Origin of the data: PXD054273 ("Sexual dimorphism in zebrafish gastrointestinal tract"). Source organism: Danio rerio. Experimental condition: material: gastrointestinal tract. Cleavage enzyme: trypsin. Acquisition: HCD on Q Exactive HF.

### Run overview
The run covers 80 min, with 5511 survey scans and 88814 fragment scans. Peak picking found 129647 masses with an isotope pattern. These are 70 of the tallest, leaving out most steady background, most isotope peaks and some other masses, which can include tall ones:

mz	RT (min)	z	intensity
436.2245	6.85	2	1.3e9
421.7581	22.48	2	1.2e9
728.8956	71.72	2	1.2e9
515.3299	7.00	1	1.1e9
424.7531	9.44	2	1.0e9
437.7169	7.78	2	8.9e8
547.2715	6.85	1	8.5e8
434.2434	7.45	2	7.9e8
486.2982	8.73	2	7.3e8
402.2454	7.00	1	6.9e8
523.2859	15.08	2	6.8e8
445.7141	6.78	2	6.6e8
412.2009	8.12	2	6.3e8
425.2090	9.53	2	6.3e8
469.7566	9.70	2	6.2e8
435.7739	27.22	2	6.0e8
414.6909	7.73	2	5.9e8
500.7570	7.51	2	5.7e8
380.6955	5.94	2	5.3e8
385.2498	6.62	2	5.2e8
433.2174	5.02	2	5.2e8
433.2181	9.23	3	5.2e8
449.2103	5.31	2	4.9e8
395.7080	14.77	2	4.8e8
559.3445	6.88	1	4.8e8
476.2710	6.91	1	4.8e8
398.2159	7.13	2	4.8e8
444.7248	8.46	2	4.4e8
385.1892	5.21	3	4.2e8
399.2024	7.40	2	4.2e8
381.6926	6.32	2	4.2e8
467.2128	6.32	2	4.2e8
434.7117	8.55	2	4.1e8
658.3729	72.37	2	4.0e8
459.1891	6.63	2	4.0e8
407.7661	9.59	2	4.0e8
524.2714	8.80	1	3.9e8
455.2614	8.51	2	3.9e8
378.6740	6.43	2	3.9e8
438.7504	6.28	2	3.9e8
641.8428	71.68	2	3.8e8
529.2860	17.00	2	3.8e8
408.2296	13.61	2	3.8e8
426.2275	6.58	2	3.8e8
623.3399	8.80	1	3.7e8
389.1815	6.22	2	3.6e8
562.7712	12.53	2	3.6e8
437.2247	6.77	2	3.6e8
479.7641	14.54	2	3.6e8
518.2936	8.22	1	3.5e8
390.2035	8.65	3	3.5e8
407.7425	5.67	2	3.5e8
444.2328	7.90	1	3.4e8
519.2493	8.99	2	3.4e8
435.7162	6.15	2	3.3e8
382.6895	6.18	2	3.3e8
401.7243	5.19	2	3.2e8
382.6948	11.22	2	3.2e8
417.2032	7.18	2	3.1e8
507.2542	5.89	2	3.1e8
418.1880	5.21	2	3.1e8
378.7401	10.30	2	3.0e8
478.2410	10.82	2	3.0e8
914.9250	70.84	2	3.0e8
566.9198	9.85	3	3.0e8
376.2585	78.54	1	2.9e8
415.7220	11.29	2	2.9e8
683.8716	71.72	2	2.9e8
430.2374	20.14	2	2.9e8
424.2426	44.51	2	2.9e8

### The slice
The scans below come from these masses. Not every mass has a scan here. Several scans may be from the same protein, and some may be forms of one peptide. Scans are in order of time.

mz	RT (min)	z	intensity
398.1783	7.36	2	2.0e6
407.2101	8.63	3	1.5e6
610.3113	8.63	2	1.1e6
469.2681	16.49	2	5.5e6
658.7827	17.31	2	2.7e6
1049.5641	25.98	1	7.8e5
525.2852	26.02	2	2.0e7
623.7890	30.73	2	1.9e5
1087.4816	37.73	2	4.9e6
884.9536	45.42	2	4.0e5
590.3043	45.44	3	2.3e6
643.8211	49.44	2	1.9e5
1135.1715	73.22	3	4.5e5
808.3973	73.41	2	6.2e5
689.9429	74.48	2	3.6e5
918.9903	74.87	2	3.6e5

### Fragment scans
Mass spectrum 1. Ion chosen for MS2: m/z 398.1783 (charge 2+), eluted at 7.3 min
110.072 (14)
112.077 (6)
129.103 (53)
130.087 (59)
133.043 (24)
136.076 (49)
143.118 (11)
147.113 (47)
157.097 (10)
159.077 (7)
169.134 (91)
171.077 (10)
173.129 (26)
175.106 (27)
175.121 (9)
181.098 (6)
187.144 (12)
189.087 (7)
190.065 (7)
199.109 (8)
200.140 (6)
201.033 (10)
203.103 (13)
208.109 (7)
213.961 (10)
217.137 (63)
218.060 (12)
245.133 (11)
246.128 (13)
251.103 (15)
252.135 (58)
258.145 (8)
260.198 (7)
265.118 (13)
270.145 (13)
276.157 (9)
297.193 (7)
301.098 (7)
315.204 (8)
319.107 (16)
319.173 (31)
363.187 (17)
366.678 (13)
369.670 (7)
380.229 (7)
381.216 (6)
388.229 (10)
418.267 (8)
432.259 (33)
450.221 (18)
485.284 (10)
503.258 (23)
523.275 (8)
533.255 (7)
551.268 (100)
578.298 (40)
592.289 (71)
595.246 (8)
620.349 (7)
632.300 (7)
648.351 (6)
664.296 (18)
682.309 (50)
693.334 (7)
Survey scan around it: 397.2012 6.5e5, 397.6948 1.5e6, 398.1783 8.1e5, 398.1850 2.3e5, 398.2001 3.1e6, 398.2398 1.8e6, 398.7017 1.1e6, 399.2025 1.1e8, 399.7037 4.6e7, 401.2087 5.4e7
Fragment matches:
y1-H2O 129.103
y1-NH3 130.087
immonium C(cam) 133.043
y1 147.113
a2 190.065
b2 218.060
y2 260.198
y6(2+) 369.670
y4 418.267
y5 578.298
ID: GC[+57.0215]C[+57.0215]SALK
P(correct): 0.85
From: a variant or close relative of Adenosylhomocysteinase-like 2b (ahcyl2b, Q6PC06)

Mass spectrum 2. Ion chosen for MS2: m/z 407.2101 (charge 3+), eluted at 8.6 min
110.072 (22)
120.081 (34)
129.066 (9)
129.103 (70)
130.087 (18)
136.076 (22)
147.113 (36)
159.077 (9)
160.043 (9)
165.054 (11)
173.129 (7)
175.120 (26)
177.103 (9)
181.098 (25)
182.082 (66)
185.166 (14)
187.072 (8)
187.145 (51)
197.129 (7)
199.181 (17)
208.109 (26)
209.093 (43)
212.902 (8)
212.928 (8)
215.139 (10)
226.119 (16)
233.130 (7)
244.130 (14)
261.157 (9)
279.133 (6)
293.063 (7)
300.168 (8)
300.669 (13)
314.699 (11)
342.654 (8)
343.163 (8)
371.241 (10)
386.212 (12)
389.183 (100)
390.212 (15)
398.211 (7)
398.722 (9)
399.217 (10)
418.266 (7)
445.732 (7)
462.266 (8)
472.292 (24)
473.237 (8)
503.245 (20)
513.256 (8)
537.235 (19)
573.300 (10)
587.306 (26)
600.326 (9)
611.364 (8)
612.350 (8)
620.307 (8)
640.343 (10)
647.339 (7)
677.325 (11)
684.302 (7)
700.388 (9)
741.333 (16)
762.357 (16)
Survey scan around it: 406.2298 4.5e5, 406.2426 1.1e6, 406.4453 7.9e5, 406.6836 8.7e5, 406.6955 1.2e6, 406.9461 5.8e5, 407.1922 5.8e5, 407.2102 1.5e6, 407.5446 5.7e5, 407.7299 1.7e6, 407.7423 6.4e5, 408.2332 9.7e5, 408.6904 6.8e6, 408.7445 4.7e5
Fragment matches:
y1-H2O 129.103
y1-NH3 130.087
y1 147.113
a2 187.145
b2-H2O 197.129
b2 215.139
y4 418.266
y8(2+) 445.732
y9(2+) 503.245
y6 647.339
y7 762.357
ID: TLDKDNDGTIK
P(correct): 0.99
From: Calpain small subunit 1a (capns1a, Q1LYC9)

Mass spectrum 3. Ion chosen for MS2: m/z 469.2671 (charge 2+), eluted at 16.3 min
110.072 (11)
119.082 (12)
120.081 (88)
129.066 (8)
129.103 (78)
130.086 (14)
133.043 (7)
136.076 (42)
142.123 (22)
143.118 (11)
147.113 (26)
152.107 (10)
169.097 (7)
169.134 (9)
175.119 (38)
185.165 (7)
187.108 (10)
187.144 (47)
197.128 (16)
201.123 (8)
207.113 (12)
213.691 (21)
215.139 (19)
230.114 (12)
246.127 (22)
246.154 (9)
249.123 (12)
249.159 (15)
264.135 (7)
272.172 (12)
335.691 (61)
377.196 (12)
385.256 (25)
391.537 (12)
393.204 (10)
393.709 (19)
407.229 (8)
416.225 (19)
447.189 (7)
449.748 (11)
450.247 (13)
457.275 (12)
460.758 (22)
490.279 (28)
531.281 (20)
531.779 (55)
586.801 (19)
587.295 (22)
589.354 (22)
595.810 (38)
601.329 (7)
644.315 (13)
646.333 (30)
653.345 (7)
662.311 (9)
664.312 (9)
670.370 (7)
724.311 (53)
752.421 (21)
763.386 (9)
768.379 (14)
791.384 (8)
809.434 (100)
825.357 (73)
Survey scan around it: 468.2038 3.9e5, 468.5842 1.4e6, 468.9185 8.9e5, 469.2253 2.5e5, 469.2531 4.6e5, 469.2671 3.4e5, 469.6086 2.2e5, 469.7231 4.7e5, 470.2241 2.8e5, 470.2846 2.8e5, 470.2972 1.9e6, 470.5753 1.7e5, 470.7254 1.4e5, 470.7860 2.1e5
Fragment matches:
immonium Y 136.076
b2-NH3 169.097
y1 175.119
y2 246.154
b5-H2O(2+) 272.172
y3 377.196
p-NH3(2+) 460.758
y4 490.279
y5 589.354
y6 752.421
y7 809.434
ID: KGYVLMAR
P(correct): 0.99
From: Cathepsin K (ctsk, Q568D6)

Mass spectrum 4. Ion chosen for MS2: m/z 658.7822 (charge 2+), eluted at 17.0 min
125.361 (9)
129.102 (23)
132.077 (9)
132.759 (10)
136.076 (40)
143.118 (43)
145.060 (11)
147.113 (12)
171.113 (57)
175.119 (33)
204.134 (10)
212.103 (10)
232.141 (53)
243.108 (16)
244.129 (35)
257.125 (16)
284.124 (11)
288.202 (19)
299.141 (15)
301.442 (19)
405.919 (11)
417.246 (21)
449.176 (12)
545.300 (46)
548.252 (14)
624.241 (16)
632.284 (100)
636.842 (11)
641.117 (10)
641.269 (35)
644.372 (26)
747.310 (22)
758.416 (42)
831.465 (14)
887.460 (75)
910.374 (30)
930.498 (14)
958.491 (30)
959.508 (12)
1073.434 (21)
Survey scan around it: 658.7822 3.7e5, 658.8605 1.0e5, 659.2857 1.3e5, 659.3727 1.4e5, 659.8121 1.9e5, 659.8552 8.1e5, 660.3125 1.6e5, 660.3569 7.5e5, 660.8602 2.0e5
Fragment matches:
y1-H2O 129.102
immonium Y 136.076
b2 145.060
y1 147.113
b3 244.129
y5 632.284
y6 747.310
y7 910.374
y8 1073.434
ID: SGVYYDPNC[+57.0215]NK
P(correct): 0.99
From: Cathepsin K (ctsk, Q568D6)

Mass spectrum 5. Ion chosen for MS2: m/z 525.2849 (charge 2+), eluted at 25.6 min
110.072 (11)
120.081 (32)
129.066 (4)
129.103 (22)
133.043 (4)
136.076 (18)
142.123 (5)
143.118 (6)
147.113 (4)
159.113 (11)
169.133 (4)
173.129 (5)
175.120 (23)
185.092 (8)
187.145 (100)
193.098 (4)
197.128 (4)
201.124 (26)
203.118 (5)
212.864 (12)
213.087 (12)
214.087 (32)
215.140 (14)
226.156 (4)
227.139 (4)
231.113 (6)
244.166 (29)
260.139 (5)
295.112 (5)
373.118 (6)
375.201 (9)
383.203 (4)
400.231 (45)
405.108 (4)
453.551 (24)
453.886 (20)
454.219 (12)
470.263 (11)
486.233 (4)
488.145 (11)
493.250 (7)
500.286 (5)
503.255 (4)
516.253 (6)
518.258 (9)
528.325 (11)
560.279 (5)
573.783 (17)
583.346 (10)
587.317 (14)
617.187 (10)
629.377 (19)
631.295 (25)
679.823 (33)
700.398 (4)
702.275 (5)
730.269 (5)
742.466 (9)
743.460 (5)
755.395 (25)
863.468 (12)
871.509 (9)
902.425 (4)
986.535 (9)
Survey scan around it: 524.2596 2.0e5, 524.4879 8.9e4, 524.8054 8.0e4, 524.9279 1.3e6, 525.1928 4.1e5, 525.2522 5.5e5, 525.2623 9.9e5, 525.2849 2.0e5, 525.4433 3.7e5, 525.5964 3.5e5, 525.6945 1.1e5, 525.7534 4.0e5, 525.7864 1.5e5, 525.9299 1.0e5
Fragment matches:
immonium Y 136.076
a2 159.113
y1 175.120
y4 500.286
y5 587.317
y6 700.398
y7 863.468
ID: SVYISPVER
P(correct): 0.90
From: Sc:d0175 (sc:d0175, A4JYL4)

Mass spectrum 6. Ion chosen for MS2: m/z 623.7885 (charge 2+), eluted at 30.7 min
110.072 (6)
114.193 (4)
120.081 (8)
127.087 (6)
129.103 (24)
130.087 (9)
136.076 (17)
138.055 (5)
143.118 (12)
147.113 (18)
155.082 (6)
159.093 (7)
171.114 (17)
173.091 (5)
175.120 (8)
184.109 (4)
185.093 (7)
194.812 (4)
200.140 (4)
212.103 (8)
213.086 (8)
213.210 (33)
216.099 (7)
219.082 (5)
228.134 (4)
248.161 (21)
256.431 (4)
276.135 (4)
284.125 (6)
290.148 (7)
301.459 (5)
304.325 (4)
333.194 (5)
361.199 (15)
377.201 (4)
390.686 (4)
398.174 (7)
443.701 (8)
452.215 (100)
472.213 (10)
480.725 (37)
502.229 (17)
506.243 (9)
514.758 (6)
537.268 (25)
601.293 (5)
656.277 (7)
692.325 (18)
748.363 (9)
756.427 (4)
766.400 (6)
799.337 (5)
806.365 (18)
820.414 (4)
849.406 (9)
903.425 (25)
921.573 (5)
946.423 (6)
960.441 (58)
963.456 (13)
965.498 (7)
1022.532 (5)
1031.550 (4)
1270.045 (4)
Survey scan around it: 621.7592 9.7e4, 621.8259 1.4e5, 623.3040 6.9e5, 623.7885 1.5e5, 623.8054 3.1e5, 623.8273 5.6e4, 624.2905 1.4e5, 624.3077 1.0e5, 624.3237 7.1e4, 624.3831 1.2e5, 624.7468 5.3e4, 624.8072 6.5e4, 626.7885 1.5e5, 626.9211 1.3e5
Fragment matches:
immonium F 120.081
y1 175.120
a2 185.093
b2 213.086
b3 284.125
y2 290.148
b4 398.174
y4 502.229
y5 601.293
y6 748.363
y7 849.406
y8-NH3 946.423
y8 963.456
ID: DPANTFVPDDR
P(correct): 0.90
From: Cathepsin K (ctsk, Q568D6)

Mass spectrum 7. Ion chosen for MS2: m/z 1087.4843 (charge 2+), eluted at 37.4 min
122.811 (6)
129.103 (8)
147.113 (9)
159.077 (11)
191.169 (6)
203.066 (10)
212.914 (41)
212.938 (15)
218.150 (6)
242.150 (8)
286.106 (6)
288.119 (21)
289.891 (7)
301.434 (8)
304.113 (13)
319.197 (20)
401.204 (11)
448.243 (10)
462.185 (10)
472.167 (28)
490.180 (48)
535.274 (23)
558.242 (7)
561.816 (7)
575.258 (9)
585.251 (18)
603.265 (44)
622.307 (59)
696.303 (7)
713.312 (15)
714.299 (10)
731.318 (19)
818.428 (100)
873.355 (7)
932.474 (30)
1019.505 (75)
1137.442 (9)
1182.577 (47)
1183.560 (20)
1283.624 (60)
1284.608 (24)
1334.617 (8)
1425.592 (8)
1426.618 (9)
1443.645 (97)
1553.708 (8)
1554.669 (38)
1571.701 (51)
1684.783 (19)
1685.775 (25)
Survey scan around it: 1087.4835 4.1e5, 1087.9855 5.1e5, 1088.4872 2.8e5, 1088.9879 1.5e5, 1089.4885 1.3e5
Fragment matches:
y1-H2O 129.103
y1 147.113
internal TG 159.077
b2 203.066
y2 218.150
internal LQ 242.150
b3-H2O 286.106
internal TGE 288.119
b3 304.113
y3 319.197
internal TGEL 401.204
y4 448.243
a5 462.185
b5-H2O 472.167
b5 490.180
y5 535.274
b6-H2O 585.251
b6 603.265
y6 622.307
b7-H2O 713.312
b7-NH3 714.299
b7 731.318
y8 818.428
b8-H2O 873.355
y9 932.474
y10 1019.505
b10-H2O 1137.442
y11 1182.577
y12 1283.624
y13-NH3 1426.618
y13 1443.645
y14-H2O 1553.708
y14-NH3 1554.669
y14 1571.701
y15 1684.783
y15 13C 1685.775
ID: SDTGELQC[+57.0215]TYSNPVSSETAK
P(correct): 0.99
From: Sc:d0175 (sc:d0175, A4JYL4)

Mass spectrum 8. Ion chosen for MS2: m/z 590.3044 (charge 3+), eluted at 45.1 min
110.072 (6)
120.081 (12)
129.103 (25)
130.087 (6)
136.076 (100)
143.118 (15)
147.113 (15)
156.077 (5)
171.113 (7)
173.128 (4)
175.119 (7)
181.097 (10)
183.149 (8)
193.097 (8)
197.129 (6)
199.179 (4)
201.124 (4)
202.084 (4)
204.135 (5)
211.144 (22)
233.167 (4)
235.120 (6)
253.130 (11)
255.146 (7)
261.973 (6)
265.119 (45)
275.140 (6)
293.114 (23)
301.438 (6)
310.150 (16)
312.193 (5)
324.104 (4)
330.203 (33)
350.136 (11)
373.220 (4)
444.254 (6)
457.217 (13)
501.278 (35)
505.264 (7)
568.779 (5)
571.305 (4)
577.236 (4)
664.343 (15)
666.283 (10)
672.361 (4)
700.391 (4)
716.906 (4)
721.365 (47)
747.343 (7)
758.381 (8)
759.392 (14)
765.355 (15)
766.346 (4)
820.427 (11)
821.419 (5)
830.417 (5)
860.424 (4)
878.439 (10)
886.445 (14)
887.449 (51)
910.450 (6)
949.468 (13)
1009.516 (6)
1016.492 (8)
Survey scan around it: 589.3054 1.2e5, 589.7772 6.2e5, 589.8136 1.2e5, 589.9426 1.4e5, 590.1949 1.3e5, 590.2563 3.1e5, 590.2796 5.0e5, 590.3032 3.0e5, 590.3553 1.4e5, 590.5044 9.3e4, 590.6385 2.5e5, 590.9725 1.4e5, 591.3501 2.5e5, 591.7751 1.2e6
Fragment matches:
immonium H 110.072
immonium Y 136.076
y1 175.119
y2-NH3 255.146
y3 373.220
y4 444.254
y5 501.278
b5-H2O 577.236
y6 664.343
b6 666.283
y7 721.365
b7-H2O 747.343
b7 765.355
y8 820.427
b8-H2O 860.424
b8 878.439
b9 949.468
ID: EDVNHAVLAVGYGATPR
P(correct): 0.99
From: Cathepsin K (ctsk, Q568D6)

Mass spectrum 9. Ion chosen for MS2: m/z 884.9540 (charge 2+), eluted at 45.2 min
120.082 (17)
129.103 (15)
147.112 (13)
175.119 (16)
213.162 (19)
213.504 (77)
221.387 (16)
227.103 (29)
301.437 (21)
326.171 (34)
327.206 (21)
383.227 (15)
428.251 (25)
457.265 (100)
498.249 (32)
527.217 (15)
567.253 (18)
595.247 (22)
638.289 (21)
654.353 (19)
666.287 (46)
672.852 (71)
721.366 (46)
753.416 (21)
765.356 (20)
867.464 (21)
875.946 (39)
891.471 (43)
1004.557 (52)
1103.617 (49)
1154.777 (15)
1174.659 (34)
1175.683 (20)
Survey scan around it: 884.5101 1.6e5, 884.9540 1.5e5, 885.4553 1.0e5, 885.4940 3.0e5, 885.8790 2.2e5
The same neutral mass as scan 8, in a different charge state and at about the same time. Recurring here: that scan's b6, b7, y1 and y7.
Fragment matches:
y1 175.119
a5 567.253
b5 595.247
a6 638.289
b6 666.287
y7 721.366
b7 765.356
p-H2O(2+) 875.946
y9 891.471
y10 1004.557
y11 1103.617
y12 1174.659
ID: EDVNHAVLAVGYGATPR
P(correct): 0.90
From: Cathepsin K (ctsk, Q568D6)

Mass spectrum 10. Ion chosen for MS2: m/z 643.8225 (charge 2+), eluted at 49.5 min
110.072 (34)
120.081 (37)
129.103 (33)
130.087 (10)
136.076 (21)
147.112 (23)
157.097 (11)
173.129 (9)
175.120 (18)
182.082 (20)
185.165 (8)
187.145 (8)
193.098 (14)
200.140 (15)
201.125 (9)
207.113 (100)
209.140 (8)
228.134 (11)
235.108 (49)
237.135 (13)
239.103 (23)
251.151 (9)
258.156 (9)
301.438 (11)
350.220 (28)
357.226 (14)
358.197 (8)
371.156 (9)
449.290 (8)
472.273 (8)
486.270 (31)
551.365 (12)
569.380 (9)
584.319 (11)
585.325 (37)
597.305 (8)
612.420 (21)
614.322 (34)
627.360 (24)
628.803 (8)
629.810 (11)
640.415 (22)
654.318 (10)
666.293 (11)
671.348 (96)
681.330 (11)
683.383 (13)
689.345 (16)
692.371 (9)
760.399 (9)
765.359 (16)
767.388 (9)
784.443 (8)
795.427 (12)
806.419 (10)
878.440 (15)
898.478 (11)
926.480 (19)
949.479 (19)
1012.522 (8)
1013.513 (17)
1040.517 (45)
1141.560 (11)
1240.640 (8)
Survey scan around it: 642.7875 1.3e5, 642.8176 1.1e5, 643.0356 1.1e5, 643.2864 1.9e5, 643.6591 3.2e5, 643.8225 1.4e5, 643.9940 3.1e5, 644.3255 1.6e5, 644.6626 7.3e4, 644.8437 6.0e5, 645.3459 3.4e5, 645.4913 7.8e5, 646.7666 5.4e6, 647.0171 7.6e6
Against scan 8, this peptide measures about 482.26 Da lighter. The peaks in common include scan 8's b6, b7, b8 and b9. Shifted by that mass: that scan's y6 to 182.082 (y1 here), y7 to 239.103 (y2 here).
Fragment matches:
immonium H 110.072
immonium Y 136.076
y1 182.082
y2 239.103
b6 666.293
b7 765.359
b8 878.440
y9-NH3 926.480
b9 949.479
ID: EDVNHAVLAVGY
P(correct): 0.80
From: Cathepsin K (ctsk, Q568D6), if the peptide is right

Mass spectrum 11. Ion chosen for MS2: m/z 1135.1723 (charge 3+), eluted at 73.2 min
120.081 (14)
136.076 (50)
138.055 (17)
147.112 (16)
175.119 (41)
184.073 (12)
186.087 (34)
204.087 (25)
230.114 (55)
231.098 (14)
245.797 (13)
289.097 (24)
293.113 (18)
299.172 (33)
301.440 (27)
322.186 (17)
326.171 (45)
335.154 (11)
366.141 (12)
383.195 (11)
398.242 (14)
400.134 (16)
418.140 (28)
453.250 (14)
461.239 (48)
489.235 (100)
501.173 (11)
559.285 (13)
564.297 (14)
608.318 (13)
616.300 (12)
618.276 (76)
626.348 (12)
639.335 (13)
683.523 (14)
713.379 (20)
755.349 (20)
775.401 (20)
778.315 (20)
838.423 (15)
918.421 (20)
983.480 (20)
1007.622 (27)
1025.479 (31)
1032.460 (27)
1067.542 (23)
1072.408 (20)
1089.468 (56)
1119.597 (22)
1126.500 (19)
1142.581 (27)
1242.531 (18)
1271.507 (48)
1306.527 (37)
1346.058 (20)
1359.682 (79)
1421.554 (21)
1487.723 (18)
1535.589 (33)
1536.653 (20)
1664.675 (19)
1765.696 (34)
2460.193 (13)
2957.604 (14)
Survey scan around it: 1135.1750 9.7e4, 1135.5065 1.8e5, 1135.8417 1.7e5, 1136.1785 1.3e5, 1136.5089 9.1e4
Fragment matches:
immonium F 120.081
immonium Y 136.076
y1 175.119
b2 186.087
b3 299.172
y2 322.186
b4 398.242
y5 608.318
b6 626.348
b7 713.379
y6 755.349
y7 918.421
y10-CH4SO 1025.479
y9 1032.460
y10 1089.468
y12-CH4SO 1242.531
y12 1306.527
y24(2+) 1346.058
y13 1421.554
y14 1535.589
y15 1664.675
y16 1765.696
ID: GQLVDLSPQNLVDC[+57.0215]VTENDGC[+57.0215]GGGYM[+15.9949]TNAFR
P(correct): 0.99
From: Cathepsin K (ctsk, Q568D6)

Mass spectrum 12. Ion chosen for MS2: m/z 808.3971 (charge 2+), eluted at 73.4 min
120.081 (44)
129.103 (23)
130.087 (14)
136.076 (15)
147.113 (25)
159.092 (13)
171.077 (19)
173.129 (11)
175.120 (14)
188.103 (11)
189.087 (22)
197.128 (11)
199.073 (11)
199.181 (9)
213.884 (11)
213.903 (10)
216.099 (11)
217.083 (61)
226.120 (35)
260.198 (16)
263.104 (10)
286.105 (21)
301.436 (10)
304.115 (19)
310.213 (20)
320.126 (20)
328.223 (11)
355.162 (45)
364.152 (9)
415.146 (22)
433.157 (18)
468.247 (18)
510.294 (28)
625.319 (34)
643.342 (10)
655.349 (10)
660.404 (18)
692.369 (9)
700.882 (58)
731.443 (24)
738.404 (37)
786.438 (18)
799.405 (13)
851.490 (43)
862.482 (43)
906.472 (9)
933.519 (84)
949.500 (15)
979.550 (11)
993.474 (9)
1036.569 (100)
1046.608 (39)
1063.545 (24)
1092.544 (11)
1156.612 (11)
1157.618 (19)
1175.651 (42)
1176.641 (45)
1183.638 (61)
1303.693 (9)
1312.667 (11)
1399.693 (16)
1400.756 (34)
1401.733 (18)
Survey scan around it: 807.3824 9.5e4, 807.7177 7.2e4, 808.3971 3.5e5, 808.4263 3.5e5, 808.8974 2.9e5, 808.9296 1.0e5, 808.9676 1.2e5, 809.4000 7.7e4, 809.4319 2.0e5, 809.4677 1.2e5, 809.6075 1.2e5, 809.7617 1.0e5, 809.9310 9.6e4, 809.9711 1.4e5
Fragment matches:
immonium F 120.081
y1-H2O 129.103
y1-NH3 130.087
immonium Y 136.076
y1 147.113
a2 189.087
b2-H2O 199.073
b2 217.083
y2 260.198
b3-H2O 286.105
b3 304.115
internal SEF 364.152
b4-H2O 415.146
b4 433.157
y4 510.294
y5 625.319
y6 738.404
y7 851.490
y8 979.550
y9 1036.569
y10 1183.638
ID: TDSEFGQLIDSYIK
P(correct): 0.99
From: UMP-CMP kinase (cmpk, Q7ZWE9)

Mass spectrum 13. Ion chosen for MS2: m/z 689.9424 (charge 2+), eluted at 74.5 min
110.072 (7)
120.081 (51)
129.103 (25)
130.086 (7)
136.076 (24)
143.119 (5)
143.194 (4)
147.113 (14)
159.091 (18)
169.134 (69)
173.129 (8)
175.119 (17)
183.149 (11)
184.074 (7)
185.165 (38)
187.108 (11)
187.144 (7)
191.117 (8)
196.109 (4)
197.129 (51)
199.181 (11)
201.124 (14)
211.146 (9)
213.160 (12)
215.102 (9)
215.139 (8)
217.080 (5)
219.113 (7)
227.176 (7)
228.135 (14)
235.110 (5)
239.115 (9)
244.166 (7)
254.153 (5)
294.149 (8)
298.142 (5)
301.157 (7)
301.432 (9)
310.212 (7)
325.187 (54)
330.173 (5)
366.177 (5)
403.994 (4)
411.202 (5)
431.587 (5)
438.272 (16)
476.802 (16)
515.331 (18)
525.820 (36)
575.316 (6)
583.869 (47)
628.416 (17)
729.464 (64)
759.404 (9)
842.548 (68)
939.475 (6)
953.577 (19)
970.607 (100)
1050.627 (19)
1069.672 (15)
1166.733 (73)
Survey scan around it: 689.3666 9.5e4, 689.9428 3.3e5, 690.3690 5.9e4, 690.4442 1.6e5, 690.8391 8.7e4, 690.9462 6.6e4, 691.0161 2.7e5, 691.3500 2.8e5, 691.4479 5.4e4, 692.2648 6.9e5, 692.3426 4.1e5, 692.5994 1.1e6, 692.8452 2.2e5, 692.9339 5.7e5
Fragment matches:
internal VP-CO 169.134
y1 175.119
a2 185.165
internal IT-CO 187.144
internal VP 197.129
internal LL-CO 199.181
b2 213.160
internal IT 215.139
internal LL 227.176
internal VQ 228.135
b3 310.212
internal PVQ 325.187
internal PVQI 438.272
y8-H2O(2+) 476.802
y4 515.331
y10(2+) 583.869
y5 628.416
y6 729.464
y7 842.548
y8-NH3 953.577
y8 970.607
y9 1069.672
y10 1166.733
ID: IVPVQITINLLR
P(correct): 0.99
From: UMP-CMP kinase (cmpk, Q7ZWE9)

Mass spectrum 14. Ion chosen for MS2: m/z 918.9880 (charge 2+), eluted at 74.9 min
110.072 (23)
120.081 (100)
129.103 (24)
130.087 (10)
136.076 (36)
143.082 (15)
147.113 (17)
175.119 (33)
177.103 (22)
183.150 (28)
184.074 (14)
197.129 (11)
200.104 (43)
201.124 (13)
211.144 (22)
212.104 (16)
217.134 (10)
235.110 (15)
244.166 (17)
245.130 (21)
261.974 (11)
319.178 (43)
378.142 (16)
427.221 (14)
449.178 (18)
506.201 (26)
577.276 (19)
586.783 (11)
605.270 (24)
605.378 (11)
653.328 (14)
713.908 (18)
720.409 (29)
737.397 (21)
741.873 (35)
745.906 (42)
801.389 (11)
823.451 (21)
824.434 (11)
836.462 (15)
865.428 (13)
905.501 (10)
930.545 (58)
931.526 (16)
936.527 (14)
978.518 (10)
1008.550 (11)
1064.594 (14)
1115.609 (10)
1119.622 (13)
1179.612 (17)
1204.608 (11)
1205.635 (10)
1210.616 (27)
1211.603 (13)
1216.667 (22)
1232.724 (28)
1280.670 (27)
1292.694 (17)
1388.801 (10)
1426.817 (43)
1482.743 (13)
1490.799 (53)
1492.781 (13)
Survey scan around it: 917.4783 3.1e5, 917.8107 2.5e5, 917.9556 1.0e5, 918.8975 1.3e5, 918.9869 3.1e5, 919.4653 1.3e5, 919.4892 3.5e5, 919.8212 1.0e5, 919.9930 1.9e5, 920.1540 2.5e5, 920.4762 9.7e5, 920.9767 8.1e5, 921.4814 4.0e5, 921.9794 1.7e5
Fragment matches:
immonium F 120.081
b2 143.082
y1 175.119
b3 200.104
internal PLTD 427.221
y12-CH4SO(2+) 713.908
y12-NH3(2+) 737.397
y12(2+) 745.906
y6 823.451
y7 936.527
y8 1064.594
y9 1179.612
y10-CH4SO 1216.667
y10 1280.670
y12-CH4SO 1426.817
y12 1490.799
ID: AAGFPLTDQLFQM[+15.9949]IIR
P(correct): 0.99
From: Calpain small subunit 1a (capns1a, Q1LYC9)

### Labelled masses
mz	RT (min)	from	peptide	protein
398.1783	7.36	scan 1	GC[+57.0215]C[+57.0215]SALK	a variant or close relative of ahcyl2b
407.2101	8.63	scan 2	TLDKDNDGTIK	capns1a
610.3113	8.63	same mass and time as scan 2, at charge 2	TLDKDNDGTIK	capns1a
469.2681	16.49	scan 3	KGYVLMAR	ctsk
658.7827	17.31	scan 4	SGVYYDPNC[+57.0215]NK	ctsk
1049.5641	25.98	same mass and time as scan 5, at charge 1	SVYISPVER	Sc:d0175 (A4JYL4)
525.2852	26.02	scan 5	SVYISPVER	Sc:d0175 (A4JYL4)
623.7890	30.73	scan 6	DPANTFVPDDR	ctsk
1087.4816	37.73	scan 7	SDTGELQC[+57.0215]TYSNPVSSETAK	Sc:d0175 (A4JYL4)
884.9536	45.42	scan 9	EDVNHAVLAVGYGATPR	ctsk
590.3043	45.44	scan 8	EDVNHAVLAVGYGATPR	ctsk
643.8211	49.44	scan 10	EDVNHAVLAVGY (uncertain)	ctsk, if the peptide is right
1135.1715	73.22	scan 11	GQLVDLSPQNLVDC[+57.0215]VTENDGC[+57.0215]GGGYM[+15.9949]TNAFR	ctsk
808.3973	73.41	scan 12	TDSEFGQLIDSYIK	cmpk
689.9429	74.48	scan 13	IVPVQITINLLR	cmpk
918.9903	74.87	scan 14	AAGFPLTDQLFQM[+15.9949]IIR	capns1a

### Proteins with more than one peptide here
- Scans 2 and 14: 2 peptides of Calpain small subunit 1a (capns1a, Q1LYC9). These scans cover residues 148-163 and 193-203 of its 216 residues.
- Scans 3, 4, 6, 8, 9 and 11: 5 peptides of Cathepsin K (ctsk, Q568D6). These scans cover residues 104-114, 160-190, 264-291 and 309-316 of its 333 residues. Scan 10 may belong here too.
- Scans 5 and 7: 2 peptides of Sc:d0175 (sc:d0175, A4JYL4). These scans cover residues 182-210 of its 414 residues.
- Scans 12 and 13: 2 peptides of UMP-CMP kinase (cmpk, Q7ZWE9). These scans cover residues 45-58 and 62-73 of its 196 residues.